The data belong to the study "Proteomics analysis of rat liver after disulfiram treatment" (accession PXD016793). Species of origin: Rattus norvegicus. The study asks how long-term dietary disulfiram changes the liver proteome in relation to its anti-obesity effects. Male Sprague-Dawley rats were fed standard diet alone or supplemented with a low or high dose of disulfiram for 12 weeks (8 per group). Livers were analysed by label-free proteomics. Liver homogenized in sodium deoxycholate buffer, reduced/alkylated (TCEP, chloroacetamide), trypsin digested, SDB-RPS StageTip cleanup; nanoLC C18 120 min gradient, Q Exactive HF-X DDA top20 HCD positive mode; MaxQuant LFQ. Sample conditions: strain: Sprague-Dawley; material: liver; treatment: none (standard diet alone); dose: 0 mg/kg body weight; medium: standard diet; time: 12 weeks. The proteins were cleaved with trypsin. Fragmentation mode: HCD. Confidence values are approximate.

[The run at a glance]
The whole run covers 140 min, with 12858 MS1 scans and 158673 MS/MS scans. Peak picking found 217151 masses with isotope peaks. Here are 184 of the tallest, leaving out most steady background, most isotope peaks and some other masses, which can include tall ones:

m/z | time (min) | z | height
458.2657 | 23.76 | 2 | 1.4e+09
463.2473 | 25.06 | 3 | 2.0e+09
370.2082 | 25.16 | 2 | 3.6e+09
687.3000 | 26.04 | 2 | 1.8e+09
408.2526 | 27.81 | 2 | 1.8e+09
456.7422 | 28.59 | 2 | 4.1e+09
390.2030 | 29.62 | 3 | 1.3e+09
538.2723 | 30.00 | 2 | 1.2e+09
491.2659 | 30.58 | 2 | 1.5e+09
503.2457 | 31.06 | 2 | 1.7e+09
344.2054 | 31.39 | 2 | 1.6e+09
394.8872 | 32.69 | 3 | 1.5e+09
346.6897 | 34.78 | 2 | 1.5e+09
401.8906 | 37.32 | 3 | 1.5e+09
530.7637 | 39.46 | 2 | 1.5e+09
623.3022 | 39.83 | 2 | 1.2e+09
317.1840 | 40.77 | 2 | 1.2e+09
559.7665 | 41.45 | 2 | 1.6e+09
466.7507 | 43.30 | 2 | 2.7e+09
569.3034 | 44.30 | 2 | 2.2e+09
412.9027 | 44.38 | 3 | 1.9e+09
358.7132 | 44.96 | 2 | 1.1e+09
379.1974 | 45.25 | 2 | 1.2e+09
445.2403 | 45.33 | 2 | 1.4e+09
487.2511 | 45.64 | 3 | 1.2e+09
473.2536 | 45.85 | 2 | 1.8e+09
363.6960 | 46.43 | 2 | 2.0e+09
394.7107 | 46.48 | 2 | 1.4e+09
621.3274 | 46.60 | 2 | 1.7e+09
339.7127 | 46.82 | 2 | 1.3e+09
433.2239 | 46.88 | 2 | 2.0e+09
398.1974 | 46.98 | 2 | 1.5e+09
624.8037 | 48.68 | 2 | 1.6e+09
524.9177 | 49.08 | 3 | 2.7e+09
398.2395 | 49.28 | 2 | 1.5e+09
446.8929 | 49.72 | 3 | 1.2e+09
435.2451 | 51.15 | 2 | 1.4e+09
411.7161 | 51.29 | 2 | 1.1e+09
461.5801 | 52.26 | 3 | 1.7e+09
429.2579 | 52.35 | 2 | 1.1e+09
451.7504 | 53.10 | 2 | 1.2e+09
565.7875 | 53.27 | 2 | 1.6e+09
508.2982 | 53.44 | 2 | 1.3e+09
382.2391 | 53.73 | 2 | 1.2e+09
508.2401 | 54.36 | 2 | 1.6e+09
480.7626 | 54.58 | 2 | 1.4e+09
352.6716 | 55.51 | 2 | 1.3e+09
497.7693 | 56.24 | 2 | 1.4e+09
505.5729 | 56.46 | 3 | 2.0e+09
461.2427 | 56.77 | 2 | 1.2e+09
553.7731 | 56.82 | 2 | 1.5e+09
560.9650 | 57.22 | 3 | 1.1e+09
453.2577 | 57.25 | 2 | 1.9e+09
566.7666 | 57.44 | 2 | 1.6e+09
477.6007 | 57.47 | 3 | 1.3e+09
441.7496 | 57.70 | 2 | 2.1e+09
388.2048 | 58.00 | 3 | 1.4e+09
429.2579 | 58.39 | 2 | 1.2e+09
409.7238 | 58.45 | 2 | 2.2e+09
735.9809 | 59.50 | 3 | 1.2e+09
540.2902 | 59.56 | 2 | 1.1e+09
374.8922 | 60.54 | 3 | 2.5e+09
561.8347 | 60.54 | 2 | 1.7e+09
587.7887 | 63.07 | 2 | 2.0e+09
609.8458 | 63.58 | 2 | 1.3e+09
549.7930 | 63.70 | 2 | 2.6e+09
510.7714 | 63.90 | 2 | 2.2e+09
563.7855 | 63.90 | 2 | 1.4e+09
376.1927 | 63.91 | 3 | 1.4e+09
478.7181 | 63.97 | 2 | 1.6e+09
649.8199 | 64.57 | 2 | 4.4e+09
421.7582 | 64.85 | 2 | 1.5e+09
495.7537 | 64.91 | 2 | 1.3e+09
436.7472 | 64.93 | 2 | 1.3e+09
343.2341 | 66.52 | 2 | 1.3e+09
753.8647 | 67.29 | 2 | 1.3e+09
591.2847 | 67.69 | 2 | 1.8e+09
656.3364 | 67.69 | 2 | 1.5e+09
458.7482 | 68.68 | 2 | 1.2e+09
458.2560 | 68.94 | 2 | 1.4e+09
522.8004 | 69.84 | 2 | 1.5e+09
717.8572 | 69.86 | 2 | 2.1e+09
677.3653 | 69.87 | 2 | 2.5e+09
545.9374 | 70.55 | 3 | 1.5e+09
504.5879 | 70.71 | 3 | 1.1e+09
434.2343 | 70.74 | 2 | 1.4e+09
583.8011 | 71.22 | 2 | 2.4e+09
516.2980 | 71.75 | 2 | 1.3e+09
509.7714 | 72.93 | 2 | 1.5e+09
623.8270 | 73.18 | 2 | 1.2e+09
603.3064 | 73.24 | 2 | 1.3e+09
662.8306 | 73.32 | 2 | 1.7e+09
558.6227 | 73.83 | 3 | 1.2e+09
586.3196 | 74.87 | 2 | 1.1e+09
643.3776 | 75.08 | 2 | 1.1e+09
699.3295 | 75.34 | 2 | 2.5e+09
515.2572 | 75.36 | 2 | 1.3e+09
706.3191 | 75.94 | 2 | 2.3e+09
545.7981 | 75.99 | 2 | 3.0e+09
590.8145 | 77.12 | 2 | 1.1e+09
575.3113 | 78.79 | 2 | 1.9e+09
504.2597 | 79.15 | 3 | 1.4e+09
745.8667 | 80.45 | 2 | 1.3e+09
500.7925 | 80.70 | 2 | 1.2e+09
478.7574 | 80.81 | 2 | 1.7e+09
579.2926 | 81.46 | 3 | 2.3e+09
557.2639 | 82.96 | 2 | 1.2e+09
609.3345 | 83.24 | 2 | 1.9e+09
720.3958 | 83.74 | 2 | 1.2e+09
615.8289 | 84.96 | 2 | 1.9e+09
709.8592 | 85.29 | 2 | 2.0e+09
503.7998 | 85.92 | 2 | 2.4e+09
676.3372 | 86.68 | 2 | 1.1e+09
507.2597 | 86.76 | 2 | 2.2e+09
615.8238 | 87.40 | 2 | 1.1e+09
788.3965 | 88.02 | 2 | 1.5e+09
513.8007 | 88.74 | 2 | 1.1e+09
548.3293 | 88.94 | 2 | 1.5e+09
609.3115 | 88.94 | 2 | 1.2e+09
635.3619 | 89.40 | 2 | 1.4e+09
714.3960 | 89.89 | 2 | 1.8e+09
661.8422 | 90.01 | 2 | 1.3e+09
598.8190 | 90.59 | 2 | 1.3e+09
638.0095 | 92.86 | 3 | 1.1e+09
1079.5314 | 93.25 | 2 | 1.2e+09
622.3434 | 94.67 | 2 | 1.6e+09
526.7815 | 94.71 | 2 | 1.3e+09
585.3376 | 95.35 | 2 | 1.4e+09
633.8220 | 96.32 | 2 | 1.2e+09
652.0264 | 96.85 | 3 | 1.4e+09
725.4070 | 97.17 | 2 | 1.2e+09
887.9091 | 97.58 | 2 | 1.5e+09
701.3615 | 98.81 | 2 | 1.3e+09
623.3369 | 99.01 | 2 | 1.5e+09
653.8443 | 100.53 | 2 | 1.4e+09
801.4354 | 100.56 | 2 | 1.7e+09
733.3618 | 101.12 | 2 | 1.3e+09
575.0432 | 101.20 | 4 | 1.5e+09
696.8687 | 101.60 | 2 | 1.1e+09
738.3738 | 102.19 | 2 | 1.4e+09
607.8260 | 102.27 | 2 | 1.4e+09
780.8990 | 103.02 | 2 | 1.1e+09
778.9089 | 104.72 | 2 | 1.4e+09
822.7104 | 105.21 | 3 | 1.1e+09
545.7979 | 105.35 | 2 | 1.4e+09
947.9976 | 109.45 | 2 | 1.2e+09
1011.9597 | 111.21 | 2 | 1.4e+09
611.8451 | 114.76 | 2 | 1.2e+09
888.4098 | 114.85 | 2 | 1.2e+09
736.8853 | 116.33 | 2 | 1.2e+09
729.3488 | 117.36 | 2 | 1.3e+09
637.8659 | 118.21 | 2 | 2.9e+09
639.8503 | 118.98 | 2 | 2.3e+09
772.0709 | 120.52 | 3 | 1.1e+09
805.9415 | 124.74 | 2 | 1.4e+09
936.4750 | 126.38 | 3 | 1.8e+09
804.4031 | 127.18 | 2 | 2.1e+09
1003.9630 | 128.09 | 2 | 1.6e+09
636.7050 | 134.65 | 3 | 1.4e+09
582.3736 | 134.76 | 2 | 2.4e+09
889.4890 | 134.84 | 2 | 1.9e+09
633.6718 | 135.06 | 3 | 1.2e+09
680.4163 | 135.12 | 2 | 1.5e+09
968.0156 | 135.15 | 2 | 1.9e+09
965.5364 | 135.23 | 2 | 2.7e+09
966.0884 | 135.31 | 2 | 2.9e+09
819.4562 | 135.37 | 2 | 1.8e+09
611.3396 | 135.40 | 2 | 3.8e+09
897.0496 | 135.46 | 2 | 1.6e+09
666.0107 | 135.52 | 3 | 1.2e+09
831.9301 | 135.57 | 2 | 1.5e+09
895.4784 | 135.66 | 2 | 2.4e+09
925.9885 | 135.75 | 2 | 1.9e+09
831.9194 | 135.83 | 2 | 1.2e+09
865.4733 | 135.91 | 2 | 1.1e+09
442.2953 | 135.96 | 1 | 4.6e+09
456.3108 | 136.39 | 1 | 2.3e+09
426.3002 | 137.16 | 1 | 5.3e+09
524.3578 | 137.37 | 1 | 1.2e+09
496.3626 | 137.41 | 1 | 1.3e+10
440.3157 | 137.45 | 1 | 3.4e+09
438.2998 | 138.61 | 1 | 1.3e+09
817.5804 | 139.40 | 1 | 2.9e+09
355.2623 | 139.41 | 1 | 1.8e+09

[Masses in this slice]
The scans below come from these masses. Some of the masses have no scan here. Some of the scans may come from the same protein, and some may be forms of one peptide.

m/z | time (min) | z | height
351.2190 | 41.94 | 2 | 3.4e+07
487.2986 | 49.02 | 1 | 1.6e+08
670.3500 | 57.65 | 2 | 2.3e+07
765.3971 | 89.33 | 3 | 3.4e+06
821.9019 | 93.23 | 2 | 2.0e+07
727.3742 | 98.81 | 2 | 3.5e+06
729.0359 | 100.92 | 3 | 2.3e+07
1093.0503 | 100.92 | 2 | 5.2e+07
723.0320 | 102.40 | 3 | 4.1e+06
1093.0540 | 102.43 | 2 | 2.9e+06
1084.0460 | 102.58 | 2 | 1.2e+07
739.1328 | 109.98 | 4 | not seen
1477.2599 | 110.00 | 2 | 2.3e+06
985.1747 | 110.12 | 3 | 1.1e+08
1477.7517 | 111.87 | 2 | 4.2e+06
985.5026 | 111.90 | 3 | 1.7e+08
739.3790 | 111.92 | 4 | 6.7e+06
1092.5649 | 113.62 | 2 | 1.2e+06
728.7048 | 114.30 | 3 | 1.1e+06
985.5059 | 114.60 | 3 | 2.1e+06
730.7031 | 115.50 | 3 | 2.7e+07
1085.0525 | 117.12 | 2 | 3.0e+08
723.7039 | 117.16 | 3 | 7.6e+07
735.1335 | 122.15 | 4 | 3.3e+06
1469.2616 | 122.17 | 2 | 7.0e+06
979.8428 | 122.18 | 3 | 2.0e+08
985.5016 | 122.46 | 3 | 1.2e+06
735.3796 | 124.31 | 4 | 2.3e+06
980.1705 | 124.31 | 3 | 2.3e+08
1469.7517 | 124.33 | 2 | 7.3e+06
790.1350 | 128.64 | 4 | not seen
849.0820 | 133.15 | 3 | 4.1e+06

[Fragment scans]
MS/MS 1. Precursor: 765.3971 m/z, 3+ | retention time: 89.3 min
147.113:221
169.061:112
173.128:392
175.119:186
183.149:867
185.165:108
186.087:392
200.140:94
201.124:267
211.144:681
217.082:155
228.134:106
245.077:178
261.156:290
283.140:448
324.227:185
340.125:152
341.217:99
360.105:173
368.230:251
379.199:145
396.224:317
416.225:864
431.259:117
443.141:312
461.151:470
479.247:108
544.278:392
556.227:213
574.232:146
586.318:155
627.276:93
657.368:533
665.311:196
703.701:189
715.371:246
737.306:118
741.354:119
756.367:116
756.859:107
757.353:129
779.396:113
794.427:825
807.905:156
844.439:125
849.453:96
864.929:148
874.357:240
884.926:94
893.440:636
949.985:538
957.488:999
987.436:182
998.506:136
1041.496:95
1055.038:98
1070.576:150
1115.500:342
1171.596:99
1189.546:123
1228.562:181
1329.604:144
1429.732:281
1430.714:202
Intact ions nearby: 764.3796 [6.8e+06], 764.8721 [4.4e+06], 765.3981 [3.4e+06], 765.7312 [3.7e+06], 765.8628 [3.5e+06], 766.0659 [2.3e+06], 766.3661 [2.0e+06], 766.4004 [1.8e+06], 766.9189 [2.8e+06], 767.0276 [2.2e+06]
Candidate: ANPIIGNGGAPDTTARDELGLNK
P(correct): 0.99
Annotated peaks:
mz,ion
147.113,y1
169.061,b2-NH3
186.087,b2
261.156,y2
283.140,b3
324.227,int. PII
368.230,a4
379.199,b4-NH3
396.224,b4
431.259,y4
703.701,y21^3
715.371,y13^2
779.396,y15^2
794.427,b9
807.905,y16^2
864.929,y17^2
884.926,y18-NH3^2
893.440,y18^2
949.985,y19^2
1055.038,y21^2
1429.732,y13

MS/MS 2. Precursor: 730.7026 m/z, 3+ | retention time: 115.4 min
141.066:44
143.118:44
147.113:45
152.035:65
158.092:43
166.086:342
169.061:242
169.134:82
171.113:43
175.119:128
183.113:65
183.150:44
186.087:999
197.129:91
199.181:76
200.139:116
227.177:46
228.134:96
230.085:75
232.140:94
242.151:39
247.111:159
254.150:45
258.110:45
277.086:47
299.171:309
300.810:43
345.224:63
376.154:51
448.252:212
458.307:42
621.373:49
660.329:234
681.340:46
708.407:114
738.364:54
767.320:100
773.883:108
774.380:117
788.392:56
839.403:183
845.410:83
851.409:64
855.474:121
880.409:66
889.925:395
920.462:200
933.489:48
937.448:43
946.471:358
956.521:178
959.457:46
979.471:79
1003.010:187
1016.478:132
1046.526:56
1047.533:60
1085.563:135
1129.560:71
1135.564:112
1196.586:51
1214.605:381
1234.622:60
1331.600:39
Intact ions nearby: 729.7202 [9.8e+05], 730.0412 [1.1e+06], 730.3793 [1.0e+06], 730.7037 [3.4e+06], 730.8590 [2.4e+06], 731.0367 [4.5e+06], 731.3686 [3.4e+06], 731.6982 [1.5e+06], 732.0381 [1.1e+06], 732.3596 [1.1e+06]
Candidate: unknown

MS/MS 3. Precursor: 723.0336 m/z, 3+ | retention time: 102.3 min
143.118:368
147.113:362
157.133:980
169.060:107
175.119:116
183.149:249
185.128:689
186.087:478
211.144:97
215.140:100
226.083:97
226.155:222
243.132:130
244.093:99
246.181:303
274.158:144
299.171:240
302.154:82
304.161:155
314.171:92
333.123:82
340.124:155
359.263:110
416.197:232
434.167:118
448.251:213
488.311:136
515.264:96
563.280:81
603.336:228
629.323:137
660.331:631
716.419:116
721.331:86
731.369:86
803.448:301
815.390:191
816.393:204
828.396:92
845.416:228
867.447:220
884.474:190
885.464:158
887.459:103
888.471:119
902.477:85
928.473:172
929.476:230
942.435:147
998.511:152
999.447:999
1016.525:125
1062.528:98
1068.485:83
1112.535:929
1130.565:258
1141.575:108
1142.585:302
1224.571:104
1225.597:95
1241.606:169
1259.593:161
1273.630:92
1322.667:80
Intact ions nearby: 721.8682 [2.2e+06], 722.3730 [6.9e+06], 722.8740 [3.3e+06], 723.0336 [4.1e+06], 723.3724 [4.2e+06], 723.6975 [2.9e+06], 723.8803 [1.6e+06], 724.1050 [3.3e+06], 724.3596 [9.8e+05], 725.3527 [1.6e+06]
Candidate: GQILTM[Oxidation]ANPIIGN[Ammonia-loss]GGAPDTTAR
P(correct): 0.65
Annotated peaks:
mz,ion
169.060,b2-NH3
175.119,y1
186.087,b2
299.171,b3
333.123,int. M[Oxidation]AN
434.167,int. TM[Oxidation]AN
448.251,y4
563.280,y5
660.331,b6
731.369,b7
828.396,b8-NH3
845.416,b8
942.435,y10
999.447,y11
1112.535,y12
1225.597,y13
1322.667,b13

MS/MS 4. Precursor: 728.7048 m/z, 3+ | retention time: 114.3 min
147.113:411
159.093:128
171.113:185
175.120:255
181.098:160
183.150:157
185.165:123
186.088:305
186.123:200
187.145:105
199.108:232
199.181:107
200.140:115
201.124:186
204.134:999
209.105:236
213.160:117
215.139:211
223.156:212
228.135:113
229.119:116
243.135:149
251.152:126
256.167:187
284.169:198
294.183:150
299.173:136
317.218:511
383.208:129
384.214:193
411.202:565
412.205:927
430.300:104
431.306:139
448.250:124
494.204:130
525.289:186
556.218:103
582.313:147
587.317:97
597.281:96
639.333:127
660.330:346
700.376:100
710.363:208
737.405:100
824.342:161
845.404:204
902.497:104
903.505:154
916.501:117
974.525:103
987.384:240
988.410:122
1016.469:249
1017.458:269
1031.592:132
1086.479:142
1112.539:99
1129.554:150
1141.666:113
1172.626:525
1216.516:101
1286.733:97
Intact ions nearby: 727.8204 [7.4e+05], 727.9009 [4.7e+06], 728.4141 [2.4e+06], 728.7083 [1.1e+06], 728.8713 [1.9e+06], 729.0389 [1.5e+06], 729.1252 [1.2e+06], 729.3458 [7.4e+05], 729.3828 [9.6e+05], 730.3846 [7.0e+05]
Candidate: GQILTM[Oxidation]ANPIIGNGGAPDTTAR
P(correct): 0.90
Annotated peaks:
mz,ion
175.120,y1
186.088,b2
299.173,b3
448.250,y4
660.330,b6
845.404,b8
1016.469,y11
1112.539,y12-NH3
1129.554,y12

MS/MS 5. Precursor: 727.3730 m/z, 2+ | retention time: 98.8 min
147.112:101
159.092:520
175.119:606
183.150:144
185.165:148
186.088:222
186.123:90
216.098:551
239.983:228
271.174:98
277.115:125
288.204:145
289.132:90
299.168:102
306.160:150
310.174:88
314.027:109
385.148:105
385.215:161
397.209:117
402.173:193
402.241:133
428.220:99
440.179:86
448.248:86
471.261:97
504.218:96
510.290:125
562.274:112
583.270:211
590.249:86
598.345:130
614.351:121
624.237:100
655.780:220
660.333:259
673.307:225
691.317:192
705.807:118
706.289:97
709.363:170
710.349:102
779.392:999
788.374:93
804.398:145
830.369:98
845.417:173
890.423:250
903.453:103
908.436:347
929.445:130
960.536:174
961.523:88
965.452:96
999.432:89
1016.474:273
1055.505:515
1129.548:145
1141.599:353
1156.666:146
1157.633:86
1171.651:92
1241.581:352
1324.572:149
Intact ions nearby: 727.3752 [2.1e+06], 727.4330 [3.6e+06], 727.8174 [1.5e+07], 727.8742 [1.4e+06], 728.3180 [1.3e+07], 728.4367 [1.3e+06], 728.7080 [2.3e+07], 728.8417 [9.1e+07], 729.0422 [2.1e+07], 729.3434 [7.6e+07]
Relative to scan 4, the neutral mass is about 730.36 Da lighter. The peaks in common include that scan's y1, y4, y11 and y12.
Candidate: NPIIGNGGAPDTTAR
P(correct): 0.80
Annotated peaks:
mz,ion
175.119,y1
448.248,y4
660.333,y6
788.374,y8
845.417,y9
999.432,y11-NH3
1016.474,y11
1129.548,y12

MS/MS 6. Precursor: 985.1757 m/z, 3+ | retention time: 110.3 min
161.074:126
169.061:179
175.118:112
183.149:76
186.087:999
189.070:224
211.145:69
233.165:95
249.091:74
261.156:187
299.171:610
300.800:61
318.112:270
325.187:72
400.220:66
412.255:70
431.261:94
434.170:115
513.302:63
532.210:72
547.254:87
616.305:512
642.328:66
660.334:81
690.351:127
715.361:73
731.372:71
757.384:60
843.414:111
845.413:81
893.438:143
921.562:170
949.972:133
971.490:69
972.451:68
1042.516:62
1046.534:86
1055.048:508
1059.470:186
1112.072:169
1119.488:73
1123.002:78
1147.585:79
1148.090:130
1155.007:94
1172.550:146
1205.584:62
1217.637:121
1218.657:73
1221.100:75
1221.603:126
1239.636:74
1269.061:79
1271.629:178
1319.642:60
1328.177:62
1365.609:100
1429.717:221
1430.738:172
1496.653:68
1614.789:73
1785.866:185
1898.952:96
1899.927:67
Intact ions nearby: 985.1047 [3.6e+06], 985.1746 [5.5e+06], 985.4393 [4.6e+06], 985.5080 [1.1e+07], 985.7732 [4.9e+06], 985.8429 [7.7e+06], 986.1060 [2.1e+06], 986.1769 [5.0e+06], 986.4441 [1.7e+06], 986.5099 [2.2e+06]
Compared with scan 4, this peptide measures about 769.41 Da heavier. The peaks in common include that scan's b2, b3, b6 and b8. Shifted by that mass: that scan's y4 to 1217.637 (y11 here), y11 to 1785.866 (y18 here), y12 to 1898.952 (y19 here).
Candidate: GQILTM[Oxidation]ANPIIGNGGAPDTTARDELGLNK
P(correct): 0.99
Annotated peaks:
mz,ion
169.061,b2-NH3
183.149,int. PI-CO
186.087,b2
211.145,int. PI
249.091,int. TM[Oxidation]
261.156,y2
299.171,b3
325.187,int. NPI
412.255,b4
431.261,y4
434.170,int. TM[Oxidation]AN
513.302,b5
642.328,b6-H2O
660.334,b6
715.361,y13^2
731.372,b7
845.413,b8
893.438,y18^2
949.972,y19^2
1046.534,y21-NH3^2
1055.048,y21^2
1112.072,y22^2
1147.585,y23^2
1148.090,y23^2+i
1205.584,b24^2
1217.637,y11
1221.100,y24^2
1221.603,y24^2+i
1239.636,y25-CH4SO^2
1271.629,y25^2
1319.642,y26-NH3^2
1328.177,y26^2
1429.717,y13
1614.789,y16
1785.866,y18
1898.952,y19

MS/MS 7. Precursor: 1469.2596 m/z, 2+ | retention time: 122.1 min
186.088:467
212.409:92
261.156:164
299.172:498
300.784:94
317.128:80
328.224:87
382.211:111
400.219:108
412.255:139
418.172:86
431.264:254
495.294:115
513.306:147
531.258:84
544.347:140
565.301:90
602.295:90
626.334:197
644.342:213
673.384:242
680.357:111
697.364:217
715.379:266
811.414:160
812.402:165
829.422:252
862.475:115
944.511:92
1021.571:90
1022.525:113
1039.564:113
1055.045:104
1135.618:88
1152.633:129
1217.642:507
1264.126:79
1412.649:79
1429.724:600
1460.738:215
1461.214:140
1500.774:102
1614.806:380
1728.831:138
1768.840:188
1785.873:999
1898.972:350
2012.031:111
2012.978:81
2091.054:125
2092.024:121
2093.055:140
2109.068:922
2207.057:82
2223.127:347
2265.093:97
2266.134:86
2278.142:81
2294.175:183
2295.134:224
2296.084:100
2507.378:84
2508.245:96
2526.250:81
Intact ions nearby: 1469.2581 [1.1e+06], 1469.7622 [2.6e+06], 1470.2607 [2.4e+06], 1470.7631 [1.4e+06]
Compared with scan 6, this peptide measures about 16.00 Da lighter. Recurring here: scan 6's y2, y4, y11, y13, y16, y18, y19 and y21^2. Moved by the same mass: that scan's b6 to 644.342, b7 to 715.379, b8 to 829.422.
Candidate: GQILTMANPIIGNGGAPDTTARDELGLNK
P(correct): 0.99
Annotated peaks:
mz,ion
186.088,b2
261.156,y2
299.172,b3
317.128,int. MAN
328.224,int. ILT
412.255,b4
418.172,int. TMAN
431.264,y4
495.294,b5-H2O
513.306,b5
544.347,y5
626.334,b6-H2O
644.342,b6
673.384,y6
697.364,b7-H2O
715.379,b7
811.414,b8-H2O
812.402,b8-NH3
829.422,b8
944.511,y8
1022.525,b10-NH3
1039.564,b10
1055.045,y21^2
1135.618,b11-NH3
1152.633,b11
1217.642,y11
1429.724,y13
1460.738,prec-NH3^2
1500.774,y14
1614.806,y16
1728.831,y17
1768.840,y18-NH3
1785.873,y18
1898.972,y19
2012.031,y20
2091.054,y21-H2O
2109.068,y21
2223.127,y22
2265.093,b23
2294.175,y23
2508.245,y25-H2O
2526.250,y25

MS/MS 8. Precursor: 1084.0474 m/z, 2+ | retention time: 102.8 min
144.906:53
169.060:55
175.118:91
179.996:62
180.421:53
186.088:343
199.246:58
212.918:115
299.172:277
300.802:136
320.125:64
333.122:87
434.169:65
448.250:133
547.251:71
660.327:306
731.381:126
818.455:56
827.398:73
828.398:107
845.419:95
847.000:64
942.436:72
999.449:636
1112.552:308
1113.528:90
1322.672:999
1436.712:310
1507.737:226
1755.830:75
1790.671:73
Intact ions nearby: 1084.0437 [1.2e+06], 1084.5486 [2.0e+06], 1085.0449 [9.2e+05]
Candidate: GQILTM[Oxidation]ANPIIGN[Ammonia-loss]GGAPDTTAR
P(correct): 0.50
Annotated peaks:
mz,ion
169.060,b2-NH3
175.118,y1
186.088,b2
299.172,b3
320.125,int. TM[Oxidation]A
333.122,int. M[Oxidation]AN
434.169,int. TM[Oxidation]AN
448.250,y4
660.327,b6
731.381,b7
827.398,b8-H2O
828.398,b8-NH3
845.419,b8
942.436,y10
999.449,y11
1112.552,y12
1322.672,b13
1436.712,b15
1507.737,b16
1755.830,y18

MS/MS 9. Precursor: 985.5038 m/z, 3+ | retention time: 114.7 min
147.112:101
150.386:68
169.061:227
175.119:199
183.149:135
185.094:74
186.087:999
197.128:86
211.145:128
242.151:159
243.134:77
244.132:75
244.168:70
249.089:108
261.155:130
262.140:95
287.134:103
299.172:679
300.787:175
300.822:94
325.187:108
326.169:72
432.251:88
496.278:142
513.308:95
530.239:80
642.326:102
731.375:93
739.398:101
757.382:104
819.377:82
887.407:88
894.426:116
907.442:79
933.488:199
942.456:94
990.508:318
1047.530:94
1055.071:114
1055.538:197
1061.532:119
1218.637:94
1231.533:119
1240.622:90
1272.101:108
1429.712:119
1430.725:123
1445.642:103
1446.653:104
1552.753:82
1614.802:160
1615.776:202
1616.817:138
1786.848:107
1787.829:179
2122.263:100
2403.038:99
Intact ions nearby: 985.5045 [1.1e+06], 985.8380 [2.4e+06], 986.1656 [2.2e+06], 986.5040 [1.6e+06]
Relative to scan 6, this peptide measures about 0.98 Da heavier. Shared peaks include that scan's b2, b3, b5 and b7. Shifted by that mass: that scan's y2 to 262.140, y4 to 432.251, y11 to 1218.637, y13 to 1430.725, y16 to 1615.776.
Candidate: GQILTM[Oxidation]ANPIIGNGGAPDTTARDELGLN[Deamidated]K
P(correct): 0.80
Other contenders: GQILTM[Oxidation]ANPIIGN[Deamidated]GGAPDTTARDELGLNK (0.05)
Annotated peaks for the first candidate:
mz,ion
147.112,y1
169.061,b2-NH3
183.149,int. PI-CO
186.087,b2
211.145,int. PI
242.151,int. QI
243.134,int. EL
249.089,int. TM[Oxidation]
262.140,y2
299.172,b3
325.187,int. NPI
432.251,y4
496.278,b5-NH3
513.308,b5
642.326,b6-H2O
731.375,b7
942.456,b9
1055.538,b10
1218.637,y11
1272.101,y25^2
1430.725,y13
1615.776,y16
1786.848,y18

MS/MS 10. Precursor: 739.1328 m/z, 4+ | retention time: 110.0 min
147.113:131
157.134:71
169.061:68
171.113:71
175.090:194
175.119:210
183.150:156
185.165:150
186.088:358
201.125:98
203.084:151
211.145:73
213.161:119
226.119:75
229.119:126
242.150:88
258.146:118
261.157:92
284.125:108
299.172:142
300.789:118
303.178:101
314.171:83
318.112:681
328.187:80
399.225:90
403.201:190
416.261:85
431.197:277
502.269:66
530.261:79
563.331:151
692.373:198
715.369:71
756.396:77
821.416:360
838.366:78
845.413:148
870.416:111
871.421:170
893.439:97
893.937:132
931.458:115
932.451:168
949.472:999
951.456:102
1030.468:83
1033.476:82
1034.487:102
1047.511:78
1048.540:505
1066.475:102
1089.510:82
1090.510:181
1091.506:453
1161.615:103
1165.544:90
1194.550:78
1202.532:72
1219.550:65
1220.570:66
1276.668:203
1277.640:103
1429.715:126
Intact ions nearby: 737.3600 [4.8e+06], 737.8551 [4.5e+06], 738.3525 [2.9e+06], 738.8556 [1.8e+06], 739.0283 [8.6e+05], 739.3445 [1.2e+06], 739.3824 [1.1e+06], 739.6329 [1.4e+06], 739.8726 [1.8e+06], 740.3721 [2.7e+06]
The same neutral mass as scan 6, at another charge and at about the same time. Shared peaks include that scan's b2, b3, b8, y2, y13^2 and y18^2.
Candidate: GQILTM[Oxidation]ANPIIGNGGAPDTTARDELGLNK
P(correct): 0.90
Annotated peaks:
mz,ion
147.113,y1
169.061,b2-NH3
186.088,b2
261.157,y2
299.172,b3
715.369,y13^2
845.413,b8
893.439,y18^2
893.937,y18^2+i
Apparently also in the isolation window: AMDLVQEEFLQR [z=2] - y1 175.119, b2 203.084, y2 303.178, b3 318.112, y3 416.261, b4 431.197, b5 530.261, y4 563.331, y5 692.373, y6 821.416, y7 949.472, y8 1048.540

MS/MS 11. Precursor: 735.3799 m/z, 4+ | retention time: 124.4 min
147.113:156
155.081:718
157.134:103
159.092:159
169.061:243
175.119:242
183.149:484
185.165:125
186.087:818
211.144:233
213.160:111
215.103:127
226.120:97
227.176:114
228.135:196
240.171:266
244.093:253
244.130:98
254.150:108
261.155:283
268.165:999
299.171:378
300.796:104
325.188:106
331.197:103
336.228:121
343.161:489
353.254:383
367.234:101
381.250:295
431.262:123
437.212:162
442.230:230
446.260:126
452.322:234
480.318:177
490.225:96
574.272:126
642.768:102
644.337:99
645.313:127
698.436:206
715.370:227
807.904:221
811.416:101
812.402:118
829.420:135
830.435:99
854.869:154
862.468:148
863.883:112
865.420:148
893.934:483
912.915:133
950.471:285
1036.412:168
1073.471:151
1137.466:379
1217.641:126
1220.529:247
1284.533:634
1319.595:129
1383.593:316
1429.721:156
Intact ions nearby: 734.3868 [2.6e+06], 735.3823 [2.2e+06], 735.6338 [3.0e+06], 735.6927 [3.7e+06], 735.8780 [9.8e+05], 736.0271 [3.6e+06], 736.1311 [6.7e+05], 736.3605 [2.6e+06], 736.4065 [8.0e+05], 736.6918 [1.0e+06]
Against scan 7, the neutral mass is about 0.99 Da heavier. The peaks in common include that scan's b3, b6, b7, b8, y2, y4, y11 and y13.
Candidate: GQILTMANPIIGN[Deamidated]GGAPDTTARDELGLNK
P(correct): 0.98
Annotated peaks:
mz,ion
147.113,y1
169.061,b2-NH3
186.087,b2
226.120,int. GAP
244.130,y2-NH3
261.155,y2
299.171,b3
325.188,int. NPI
343.161,int. IGN[Deamidated]G
381.250,int. PIIG
431.262,y4
644.337,b6
715.370,b7
807.904,y16^2
811.416,b8-H2O
812.402,b8-NH3
829.420,b8
865.420,y17^2
893.934,y18^2
950.471,y19^2
1217.641,y11
1429.721,y13

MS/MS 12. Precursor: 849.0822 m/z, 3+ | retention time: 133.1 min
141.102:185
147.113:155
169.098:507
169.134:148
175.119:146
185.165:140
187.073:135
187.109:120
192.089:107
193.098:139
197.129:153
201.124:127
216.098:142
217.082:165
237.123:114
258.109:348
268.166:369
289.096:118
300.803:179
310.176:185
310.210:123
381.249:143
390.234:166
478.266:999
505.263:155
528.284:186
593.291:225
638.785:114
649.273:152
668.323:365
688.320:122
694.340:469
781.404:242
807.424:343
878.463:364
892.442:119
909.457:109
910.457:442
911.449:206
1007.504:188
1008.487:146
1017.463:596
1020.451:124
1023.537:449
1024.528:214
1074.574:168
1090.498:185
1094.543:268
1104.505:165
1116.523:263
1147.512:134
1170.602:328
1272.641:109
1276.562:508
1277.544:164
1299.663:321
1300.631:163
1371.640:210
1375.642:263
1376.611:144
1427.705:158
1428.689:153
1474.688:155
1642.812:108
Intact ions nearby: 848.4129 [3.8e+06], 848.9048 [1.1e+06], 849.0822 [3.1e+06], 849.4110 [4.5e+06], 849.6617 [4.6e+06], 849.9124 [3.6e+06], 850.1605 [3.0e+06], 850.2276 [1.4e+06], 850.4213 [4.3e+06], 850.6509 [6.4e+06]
Candidate: SVAGEVVFNTGLGGYSEALTDPAYK
P(correct): 0.99
Annotated peaks:
mz,ion
147.113,y1
169.098,b2-H2O
187.109,b2
258.109,int. AGE
310.176,y2
478.266,y4
593.291,y5
694.340,y6
807.424,y7
878.463,y8
1007.504,y9
1094.543,y10
1371.640,y13

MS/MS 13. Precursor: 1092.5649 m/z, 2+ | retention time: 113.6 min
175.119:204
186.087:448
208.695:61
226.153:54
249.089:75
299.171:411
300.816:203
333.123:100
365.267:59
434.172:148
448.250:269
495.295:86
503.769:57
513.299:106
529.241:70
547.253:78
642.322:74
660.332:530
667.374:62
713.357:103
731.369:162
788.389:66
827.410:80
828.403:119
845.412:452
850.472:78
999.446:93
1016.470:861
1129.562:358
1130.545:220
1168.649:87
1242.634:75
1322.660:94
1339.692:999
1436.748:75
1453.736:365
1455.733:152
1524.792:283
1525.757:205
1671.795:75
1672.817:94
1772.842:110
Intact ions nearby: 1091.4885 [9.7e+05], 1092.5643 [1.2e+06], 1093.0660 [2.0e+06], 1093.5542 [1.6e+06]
The same neutral mass as scan 4, at another charge. The peaks in common include scan 4's b2, b3, b6, b8, y1, y4, y11 and y12.
Candidate: GQILTM[Oxidation]ANPIIGNGGAPDTTAR
P(correct): 0.90
Annotated peaks:
mz,ion
175.119,y1
186.087,b2
249.089,int. TM[Oxidation]
299.171,b3
333.123,int. M[Oxidation]AN
448.250,y4
495.295,b5-H2O
513.299,b5
642.322,b6-H2O
660.332,b6
667.374,b7-CH4SO
713.357,b7-H2O
731.369,b7
788.389,y8
827.410,b8-H2O
828.403,b8-NH3
845.412,b8
999.446,y11-NH3
1016.470,y11
1129.562,y12
1168.649,b11
1242.634,y13
1322.660,b13-NH3
1339.692,b13
1453.736,b15
1524.792,b16
1671.795,y17
1772.842,y18

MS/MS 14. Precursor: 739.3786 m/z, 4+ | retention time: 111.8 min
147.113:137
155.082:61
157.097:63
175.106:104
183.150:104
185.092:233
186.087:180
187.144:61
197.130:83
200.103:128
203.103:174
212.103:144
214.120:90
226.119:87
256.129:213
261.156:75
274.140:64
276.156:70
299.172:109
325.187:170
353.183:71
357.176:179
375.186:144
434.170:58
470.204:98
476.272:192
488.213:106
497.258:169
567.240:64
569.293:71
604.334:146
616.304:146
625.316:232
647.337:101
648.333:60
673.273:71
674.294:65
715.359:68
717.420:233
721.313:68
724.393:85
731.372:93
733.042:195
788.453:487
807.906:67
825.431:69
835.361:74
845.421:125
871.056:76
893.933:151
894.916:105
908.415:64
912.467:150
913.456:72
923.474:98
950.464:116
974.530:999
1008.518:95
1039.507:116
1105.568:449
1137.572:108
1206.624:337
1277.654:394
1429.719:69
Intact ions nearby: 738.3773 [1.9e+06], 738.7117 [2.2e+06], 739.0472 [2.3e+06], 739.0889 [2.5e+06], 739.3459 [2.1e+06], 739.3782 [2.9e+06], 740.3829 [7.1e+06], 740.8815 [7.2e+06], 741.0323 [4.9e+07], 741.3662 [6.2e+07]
Relative to scan 6, the neutral mass is about 0.98 Da heavier. Recurring here: that scan's b2, b3, b7, b8, y2, y13 and y13^2. Moved by the same mass, divided by the ion's charge: scan 6's y18^2 to 893.933, y19^2 to 950.464.
Candidate: GQILTM[Oxidation]ANPIIGN[Deamidated]GGAPDTTARDELGLNK
P(correct): 0.85
Annotated peaks:
mz,ion
147.113,y1
186.087,b2
261.156,y2
299.172,b3
715.359,y13^2
731.372,b7
807.906,y16^2
845.421,b8
893.933,y18^2
950.464,y19^2
1429.719,y13

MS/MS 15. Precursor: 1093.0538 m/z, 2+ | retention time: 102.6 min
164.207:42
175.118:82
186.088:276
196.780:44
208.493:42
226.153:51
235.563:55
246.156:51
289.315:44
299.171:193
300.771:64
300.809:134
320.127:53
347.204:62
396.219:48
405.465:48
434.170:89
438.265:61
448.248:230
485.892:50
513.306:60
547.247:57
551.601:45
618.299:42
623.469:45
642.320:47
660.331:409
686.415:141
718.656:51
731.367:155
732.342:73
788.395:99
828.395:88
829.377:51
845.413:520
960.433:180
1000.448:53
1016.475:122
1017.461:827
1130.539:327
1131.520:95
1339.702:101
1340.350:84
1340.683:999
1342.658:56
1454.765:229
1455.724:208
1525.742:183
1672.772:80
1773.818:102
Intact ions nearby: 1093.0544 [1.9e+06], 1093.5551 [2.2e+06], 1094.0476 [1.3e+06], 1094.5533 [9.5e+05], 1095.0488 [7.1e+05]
Relative to scan 13, this peptide measures about 0.98 Da heavier. Recurring here: that scan's b3, b5, b6, b7, b8, y1, y4 and y8. Shifted by that mass: scan 13's b13 to 1340.683, b16 to 1525.742, y11 to 1017.461, y12 to 1130.539, y17 to 1672.772.
Candidate: GQILTM[Oxidation]ANPIIGN[Deamidated]GGAPDTTAR
P(correct): 0.95
Annotated peaks:
mz,ion
175.118,y1
186.088,b2
246.156,y2
299.171,b3
320.127,int. TM[Oxidation]A
347.204,y3
396.219,int. ANPI
434.170,int. TM[Oxidation]AN
448.248,y4
513.306,b5
642.320,b6-H2O
660.331,b6
731.367,b7
788.395,y8
828.395,b8-NH3
845.413,b8
960.433,y10
1000.448,y11-NH3
1017.461,y11
1130.539,y12
1340.683,b13
1525.742,b16
1672.772,y17
1773.818,y18

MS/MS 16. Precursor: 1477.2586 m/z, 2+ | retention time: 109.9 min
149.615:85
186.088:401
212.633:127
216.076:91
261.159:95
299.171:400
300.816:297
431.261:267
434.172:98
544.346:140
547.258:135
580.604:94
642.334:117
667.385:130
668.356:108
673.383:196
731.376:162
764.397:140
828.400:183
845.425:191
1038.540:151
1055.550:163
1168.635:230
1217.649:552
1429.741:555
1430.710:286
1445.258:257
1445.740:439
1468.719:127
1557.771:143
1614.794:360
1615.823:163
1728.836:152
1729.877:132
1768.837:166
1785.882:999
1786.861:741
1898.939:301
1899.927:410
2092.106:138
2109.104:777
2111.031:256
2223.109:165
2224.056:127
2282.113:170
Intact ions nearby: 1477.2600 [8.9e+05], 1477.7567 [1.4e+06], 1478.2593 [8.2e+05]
The same neutral mass as scan 10, at another charge and at about the same time. Shared peaks include scan 10's b2, b3, b8 and y2.
Candidate: GQILTM[Oxidation]ANPIIGNGGAPDTTARDELGLNK
P(correct): 0.99
Annotated peaks:
mz,ion
186.088,b2
261.159,y2
299.171,b3
431.261,y4
434.172,int. TM[Oxidation]AN
544.346,y5
642.334,b6-H2O
673.383,y6
731.376,b7
828.400,b8-NH3
845.425,b8
1038.540,b10-NH3
1055.550,b10
1168.635,b11
1217.649,y11
1429.741,y13
1445.258,prec-CH4SO^2
1468.719,prec-NH3^2
1557.771,y15
1614.794,y16
1728.836,y17
1768.837,y18-NH3
1785.882,y18
1898.939,y19
1899.927,y19+i
2092.106,y21-NH3
2109.104,y21
2223.109,y22

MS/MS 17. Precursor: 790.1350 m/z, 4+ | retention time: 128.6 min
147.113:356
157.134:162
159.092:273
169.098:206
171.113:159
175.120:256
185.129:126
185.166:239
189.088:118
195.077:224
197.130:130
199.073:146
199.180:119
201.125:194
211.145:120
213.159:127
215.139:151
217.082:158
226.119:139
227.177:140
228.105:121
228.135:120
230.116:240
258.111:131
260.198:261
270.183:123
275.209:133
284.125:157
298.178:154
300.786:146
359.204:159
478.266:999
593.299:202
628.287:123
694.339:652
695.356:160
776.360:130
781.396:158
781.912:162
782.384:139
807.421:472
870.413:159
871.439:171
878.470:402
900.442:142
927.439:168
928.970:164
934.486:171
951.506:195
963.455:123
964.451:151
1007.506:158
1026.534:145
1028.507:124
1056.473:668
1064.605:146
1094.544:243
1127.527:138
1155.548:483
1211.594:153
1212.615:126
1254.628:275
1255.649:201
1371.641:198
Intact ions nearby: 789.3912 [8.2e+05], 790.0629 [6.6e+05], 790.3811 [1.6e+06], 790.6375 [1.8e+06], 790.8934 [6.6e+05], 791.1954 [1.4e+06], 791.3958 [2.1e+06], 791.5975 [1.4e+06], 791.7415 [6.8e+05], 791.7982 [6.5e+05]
Compared with scan 12, the neutral mass is about 612.29 Da heavier. Recurring here: that scan's y4, y5, y6, y7, y8, y9, y10 and y13.
Candidate: SFGHPSSVAGEVVFNTGLGGYSEALTDPAYK
P(correct): 0.90
Annotated peaks:
mz,ion
147.113,y1
157.134,int. AL-CO
169.098,int. PA
171.113,int. VA
185.129,int. AL
189.088,int. SE-CO
197.130,int. LT-H2O
199.073,int. SE-H2O
215.139,int. LT
217.082,int. SE
228.135,int. VAG
258.111,int. AGE
284.125,int. DPA
478.266,y4
593.299,y5
694.339,y6
807.421,y7
870.413,b9
878.470,y8
927.439,b10
1007.506,y9
1056.473,b11
1094.544,y10
1155.548,b12
1254.628,b13
1371.641,y13

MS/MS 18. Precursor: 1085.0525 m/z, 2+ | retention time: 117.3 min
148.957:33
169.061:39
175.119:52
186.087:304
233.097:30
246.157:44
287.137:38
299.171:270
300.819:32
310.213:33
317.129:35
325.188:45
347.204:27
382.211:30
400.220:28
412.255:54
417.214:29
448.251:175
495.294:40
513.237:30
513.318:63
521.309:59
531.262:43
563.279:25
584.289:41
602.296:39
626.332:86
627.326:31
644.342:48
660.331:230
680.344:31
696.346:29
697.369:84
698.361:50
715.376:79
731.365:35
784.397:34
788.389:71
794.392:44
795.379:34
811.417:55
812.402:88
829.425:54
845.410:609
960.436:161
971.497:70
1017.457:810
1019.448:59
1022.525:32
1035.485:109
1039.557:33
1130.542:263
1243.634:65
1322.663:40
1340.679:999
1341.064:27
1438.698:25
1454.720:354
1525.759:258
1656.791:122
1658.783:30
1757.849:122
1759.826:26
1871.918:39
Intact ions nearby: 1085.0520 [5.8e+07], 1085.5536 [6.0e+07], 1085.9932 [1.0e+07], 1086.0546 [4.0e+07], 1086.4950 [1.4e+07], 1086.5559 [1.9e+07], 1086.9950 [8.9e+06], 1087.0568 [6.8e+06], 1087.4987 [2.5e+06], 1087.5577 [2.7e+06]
Against scan 15, the neutral mass is about 16.00 Da lighter. The peaks in common include scan 15's y1, y2, y3, y4, y8, y10, y11 and y12. Moved by the same mass: that scan's b6 to 644.342, b7 to 715.376, b8 to 829.425, y17 to 1656.791, y18 to 1757.849.
Candidate: GQILTMANPIIGN[Deamidated]GGAPDTTAR
P(correct): 0.99
Annotated peaks:
mz,ion
169.061,b2-NH3
175.119,y1
186.087,b2
233.097,int. TM
246.157,y2
299.171,b3
317.129,int. MAN
325.188,int. NPI
347.204,y3
412.255,b4
417.214,int. LTMA
448.251,y4
495.294,b5-H2O
563.279,y5
626.332,b6-H2O
644.342,b6
660.331,y6
697.369,b7-H2O
715.376,b7
731.365,y7
788.389,y8
811.417,b8-H2O
812.402,b8-NH3
829.425,b8
845.410,y9
960.436,y10
1017.457,y11
1022.525,b10-NH3
1039.557,b10
1130.542,y12
1243.634,y13
1322.663,y14-H2O
1340.679,y14
1454.720,y15
1525.759,y16
1656.791,y17
1757.849,y18

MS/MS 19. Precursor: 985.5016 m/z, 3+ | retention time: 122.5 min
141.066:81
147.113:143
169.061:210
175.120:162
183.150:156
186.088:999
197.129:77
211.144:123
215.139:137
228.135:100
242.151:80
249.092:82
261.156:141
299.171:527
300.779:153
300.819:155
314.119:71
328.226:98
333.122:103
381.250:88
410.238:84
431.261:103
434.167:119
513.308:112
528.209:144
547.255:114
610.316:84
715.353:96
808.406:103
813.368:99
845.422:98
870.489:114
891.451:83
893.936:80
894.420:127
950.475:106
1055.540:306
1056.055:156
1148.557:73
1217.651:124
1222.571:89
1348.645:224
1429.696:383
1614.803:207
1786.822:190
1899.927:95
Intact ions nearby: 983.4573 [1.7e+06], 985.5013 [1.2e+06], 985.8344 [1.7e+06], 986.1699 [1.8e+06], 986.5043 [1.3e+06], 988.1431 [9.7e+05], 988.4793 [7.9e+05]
Candidate: GQILTM[Oxidation]ANPIIGN[Deamidated]GGAPDTTARDELGLNK
P(correct): 0.40
Annotated peaks:
mz,ion
147.113,y1
169.061,b2-NH3
183.150,int. PI-CO
186.088,b2
197.129,int. LT-H2O
211.144,int. PI
215.139,int. LT
228.135,int. LN
242.151,int. QI
249.092,int. TM[Oxidation]
261.156,y2
299.171,b3
328.226,int. ILT
333.122,int. M[Oxidation]AN
381.250,int. PIIG
431.261,y4
513.308,b5
845.422,b8
893.936,y18^2
950.475,y19^2
1055.540,b10
1217.651,y11
1614.803,y16
1899.927,y19

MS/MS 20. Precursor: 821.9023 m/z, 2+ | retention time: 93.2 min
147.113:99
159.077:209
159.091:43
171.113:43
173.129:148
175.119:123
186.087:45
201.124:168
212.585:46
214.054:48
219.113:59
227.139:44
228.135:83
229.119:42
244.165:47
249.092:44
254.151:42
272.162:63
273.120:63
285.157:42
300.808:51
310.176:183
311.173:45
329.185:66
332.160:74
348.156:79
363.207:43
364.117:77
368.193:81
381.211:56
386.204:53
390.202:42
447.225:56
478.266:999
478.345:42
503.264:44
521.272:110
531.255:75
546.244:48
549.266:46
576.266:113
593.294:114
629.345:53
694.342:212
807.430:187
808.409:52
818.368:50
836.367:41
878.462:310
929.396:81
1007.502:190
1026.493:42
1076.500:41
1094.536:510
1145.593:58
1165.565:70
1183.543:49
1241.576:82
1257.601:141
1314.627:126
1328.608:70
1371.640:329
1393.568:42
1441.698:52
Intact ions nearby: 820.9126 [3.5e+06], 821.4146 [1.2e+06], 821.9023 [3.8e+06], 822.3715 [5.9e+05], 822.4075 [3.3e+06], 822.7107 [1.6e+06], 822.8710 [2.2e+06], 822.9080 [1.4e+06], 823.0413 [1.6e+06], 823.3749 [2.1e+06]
Against scan 12, this peptide measures about 902.43 Da lighter. The peaks in common include that scan's y4, y5, y6, y7, y8, y9, y10 and y13.
Candidate: TGLGGYSEALTDPAYK
P(correct): 0.99
Annotated peaks:
mz,ion
147.113,y1
159.077,b2
171.113,int. GL
228.135,int. GLG
244.165,a3
254.151,b3-H2O
272.162,b3
285.157,int. GLGG
310.176,y2
311.173,b4-H2O
329.185,b4
332.160,int. PAY
368.193,b5-H2O
381.211,y3
386.204,b5
478.266,y4
521.272,a6
531.255,b6-H2O
549.266,b6
576.266,y5-NH3
593.294,y5
694.342,y6
807.430,y7
818.368,b9-H2O
878.462,y8
1007.502,y9
1094.536,y10
1257.601,y11
1314.627,y12
1371.640,y13

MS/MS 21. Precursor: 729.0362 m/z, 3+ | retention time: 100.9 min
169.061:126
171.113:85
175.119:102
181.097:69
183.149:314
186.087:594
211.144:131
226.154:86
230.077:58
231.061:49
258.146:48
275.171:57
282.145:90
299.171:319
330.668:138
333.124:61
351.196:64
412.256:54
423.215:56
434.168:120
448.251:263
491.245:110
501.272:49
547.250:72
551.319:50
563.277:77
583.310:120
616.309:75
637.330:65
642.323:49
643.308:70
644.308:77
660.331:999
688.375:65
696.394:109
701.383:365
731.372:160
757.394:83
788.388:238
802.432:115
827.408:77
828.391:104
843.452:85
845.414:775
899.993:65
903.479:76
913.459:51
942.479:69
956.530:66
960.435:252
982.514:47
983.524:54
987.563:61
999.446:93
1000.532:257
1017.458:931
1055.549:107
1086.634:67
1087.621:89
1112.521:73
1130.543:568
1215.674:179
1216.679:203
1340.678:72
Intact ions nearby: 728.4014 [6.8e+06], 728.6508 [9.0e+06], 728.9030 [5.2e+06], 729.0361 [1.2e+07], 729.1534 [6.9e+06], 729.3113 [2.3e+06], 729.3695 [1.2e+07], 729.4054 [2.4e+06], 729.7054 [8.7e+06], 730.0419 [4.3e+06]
The same neutral mass as scan 15, at another charge, but 2 min earlier. The peaks in common include that scan's b8, b13, y1, y4, y8, y10, y11 and y12.
Candidate: GQILTM[Oxidation]ANPIIGN[Deamidated]GGAPDTTAR
P(correct): 0.98
Annotated peaks:
mz,ion
169.061,b2-NH3
171.113,int. IG
175.119,y1
183.149,int. PI-CO
186.087,b2
211.144,int. PI
230.077,int. GN[Deamidated]G
282.145,y5^2
299.171,b3
330.668,y6^2
333.124,int. M[Oxidation]AN
412.256,b4
423.215,y9^2
434.168,int. TM[Oxidation]AN
448.251,y4
563.277,y5
642.323,b6-H2O
643.308,b6-NH3
660.331,b6
731.372,b7
788.388,y8
827.408,b8-H2O
828.391,b8-NH3
845.414,b8
942.479,b9
960.435,y10
999.446,y11-H2O
1017.458,y11
1055.549,b10
1112.521,y12-H2O
1130.543,y12
1340.678,b13

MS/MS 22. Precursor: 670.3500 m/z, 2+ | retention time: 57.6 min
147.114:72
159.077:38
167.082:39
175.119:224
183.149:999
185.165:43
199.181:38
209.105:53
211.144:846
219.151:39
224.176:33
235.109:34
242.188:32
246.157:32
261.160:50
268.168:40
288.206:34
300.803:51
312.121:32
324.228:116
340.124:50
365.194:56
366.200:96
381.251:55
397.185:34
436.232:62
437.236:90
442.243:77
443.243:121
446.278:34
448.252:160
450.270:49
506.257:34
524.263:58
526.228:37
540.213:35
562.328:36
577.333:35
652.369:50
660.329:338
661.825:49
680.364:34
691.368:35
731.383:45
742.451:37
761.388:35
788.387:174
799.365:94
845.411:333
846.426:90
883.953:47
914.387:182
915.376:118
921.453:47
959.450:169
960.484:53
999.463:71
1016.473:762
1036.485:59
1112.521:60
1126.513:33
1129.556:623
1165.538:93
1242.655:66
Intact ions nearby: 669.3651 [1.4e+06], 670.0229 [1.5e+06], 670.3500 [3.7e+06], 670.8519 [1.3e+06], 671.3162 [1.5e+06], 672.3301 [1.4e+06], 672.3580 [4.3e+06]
Relative to scan 18, the neutral mass is about 829.40 Da lighter. Shared peaks include scan 18's y1, y2, y4, y6, y8 and y9.
Candidate: PIIGNGGAPDTTAR
P(correct): 0.99
Annotated peaks:
mz,ion
175.119,y1
183.149,a2
211.144,b2
246.157,y2
324.228,b3
381.251,b4
448.252,y4
660.329,y6
680.364,b8
788.387,y8
845.411,y9
959.450,y10
999.463,y11-NH3
1016.473,y11
1112.521,y12-NH3
1129.556,y12
1242.655,y13

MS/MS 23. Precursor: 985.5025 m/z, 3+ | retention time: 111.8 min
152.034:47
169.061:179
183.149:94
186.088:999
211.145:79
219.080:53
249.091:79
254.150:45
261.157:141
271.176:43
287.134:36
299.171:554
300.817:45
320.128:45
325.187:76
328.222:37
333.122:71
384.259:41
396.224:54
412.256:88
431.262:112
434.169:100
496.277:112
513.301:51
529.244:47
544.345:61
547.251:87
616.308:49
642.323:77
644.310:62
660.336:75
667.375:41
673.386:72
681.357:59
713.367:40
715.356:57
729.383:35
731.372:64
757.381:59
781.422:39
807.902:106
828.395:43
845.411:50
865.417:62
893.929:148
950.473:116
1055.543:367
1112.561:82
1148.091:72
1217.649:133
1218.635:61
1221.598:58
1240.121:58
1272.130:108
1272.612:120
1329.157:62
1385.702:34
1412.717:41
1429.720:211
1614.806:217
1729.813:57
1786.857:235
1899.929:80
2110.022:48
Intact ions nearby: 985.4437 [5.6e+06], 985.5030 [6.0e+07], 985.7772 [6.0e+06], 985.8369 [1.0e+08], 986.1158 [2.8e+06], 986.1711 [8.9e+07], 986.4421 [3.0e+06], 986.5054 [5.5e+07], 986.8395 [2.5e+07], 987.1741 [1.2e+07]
Same neutral mass as scan 14, at another charge and at about the same time. Shared peaks include that scan's b7, b8, y2, y13, y13^2, y16^2, y18^2 and y19^2.
Candidate: GQILTM[Oxidation]ANPIIGN[Deamidated]GGAPDTTARDELGLNK
P(correct): 0.99
Annotated peaks:
mz,ion
169.061,b2-NH3
183.149,int. PI-CO
186.088,b2
211.145,int. PI
219.080,int. M[Oxidation]A
249.091,int. TM[Oxidation]
261.157,y2
271.176,a3
299.171,b3
320.128,int. TM[Oxidation]A
325.187,int. NPI
328.222,int. ILT
333.122,int. M[Oxidation]AN
384.259,a4
396.224,int. ANPI
412.256,b4
431.262,y4
434.169,int. TM[Oxidation]AN
496.277,b5-NH3
513.301,b5
544.345,y5
642.323,b6-H2O
660.336,b6
667.375,b7-CH4SO
673.386,y6
713.367,b7-H2O
715.356,y13^2
731.372,b7
781.422,b8-CH4SO
807.902,y16^2
828.395,b8-NH3
845.411,b8
865.417,y17^2
893.929,y18^2
950.473,y19^2
1055.543,b10
1112.561,y22^2
1148.091,y23^2
1217.649,y11
1221.598,y24^2
1240.121,y25-CH4SO^2
1272.130,y25^2
1412.717,y13-NH3
1429.720,y13
1614.806,y16
1729.813,y17
1786.857,y18
1899.929,y19

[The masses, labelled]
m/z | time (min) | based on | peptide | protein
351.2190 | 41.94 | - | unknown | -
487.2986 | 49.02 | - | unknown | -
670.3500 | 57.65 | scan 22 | PIIGNGGAPDTTAR | Cps1
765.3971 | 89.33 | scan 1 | ANPIIGNGGAPDTTARDELGLNK | Cps1
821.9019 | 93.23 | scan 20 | TGLGGYSEALTDPAYK | Cps1
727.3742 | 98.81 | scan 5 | NPIIGNGGAPDTTAR (uncertain) | Cps1, if the peptide is right
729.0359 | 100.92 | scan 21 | GQILTM[Oxidation]ANPIIGN[Deamidated]GGAPDTTAR | Cps1
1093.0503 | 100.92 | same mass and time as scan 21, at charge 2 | GQILTM[Oxidation]ANPIIGN[Deamidated]GGAPDTTAR | Cps1
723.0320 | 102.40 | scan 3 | GQILTM[Oxidation]ANPIIGN[Ammonia-loss]GGAPDTTAR (uncertain) | Cps1, if the peptide is right
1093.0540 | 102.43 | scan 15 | GQILTM[Oxidation]ANPIIGN[Deamidated]GGAPDTTAR | Cps1
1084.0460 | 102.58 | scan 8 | GQILTM[Oxidation]ANPIIGN[Ammonia-loss]GGAPDTTAR (only a guess) | Cps1, if the peptide is right
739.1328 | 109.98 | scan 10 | GQILTM[Oxidation]ANPIIGNGGAPDTTARDELGLNK | Cps1
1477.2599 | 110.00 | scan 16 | GQILTM[Oxidation]ANPIIGNGGAPDTTARDELGLNK | Cps1
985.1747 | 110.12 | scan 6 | GQILTM[Oxidation]ANPIIGNGGAPDTTARDELGLNK | Cps1
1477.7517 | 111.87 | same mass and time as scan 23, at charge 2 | GQILTM[Oxidation]ANPIIGN[Deamidated]GGAPDTTARDELGLNK | Cps1
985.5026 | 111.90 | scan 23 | GQILTM[Oxidation]ANPIIGN[Deamidated]GGAPDTTARDELGLNK | Cps1
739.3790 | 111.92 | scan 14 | GQILTM[Oxidation]ANPIIGN[Deamidated]GGAPDTTARDELGLNK | Cps1
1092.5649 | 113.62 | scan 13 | GQILTM[Oxidation]ANPIIGNGGAPDTTAR | Cps1
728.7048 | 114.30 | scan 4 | GQILTM[Oxidation]ANPIIGNGGAPDTTAR | Cps1
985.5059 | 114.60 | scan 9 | GQILTM[Oxidation]ANPIIGNGGAPDTTARDELGLN[Deamidated]K (site uncertain) | Cps1
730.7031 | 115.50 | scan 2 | unknown | -
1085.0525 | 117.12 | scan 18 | GQILTMANPIIGN[Deamidated]GGAPDTTAR | Cps1
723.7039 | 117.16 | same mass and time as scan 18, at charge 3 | GQILTMANPIIGN[Deamidated]GGAPDTTAR | Cps1
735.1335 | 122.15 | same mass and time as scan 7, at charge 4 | GQILTMANPIIGNGGAPDTTARDELGLNK | Cps1
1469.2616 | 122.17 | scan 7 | GQILTMANPIIGNGGAPDTTARDELGLNK | Cps1
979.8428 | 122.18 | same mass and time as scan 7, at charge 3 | GQILTMANPIIGNGGAPDTTARDELGLNK | Cps1
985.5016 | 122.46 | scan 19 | GQILTM[Oxidation]ANPIIGN[Deamidated]GGAPDTTARDELGLNK (only a guess) | Cps1, if the peptide is right
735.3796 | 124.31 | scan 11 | GQILTMANPIIGN[Deamidated]GGAPDTTARDELGLNK | Cps1
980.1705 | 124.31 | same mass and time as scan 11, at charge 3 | GQILTMANPIIGN[Deamidated]GGAPDTTARDELGLNK | Cps1
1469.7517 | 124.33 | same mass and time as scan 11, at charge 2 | GQILTMANPIIGN[Deamidated]GGAPDTTARDELGLNK | Cps1
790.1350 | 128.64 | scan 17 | SFGHPSSVAGEVVFNTGLGGYSEALTDPAYK | Cps1
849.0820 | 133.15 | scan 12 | SVAGEVVFNTGLGGYSEALTDPAYK | Cps1

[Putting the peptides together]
- Scans 1, 4, 6, 7, 9, 10, 11, 12, 13, 14, 15, 16, 17, 18, 20, 21, 22 and 23: 7 peptides of Carbamoyl-phosphate synthase [ammonia], mitochondrial (Cps1, P07756). These scans cover residues 60-119 of its 1500 residues. Scans 3, 5, 8 and 19 may belong here too.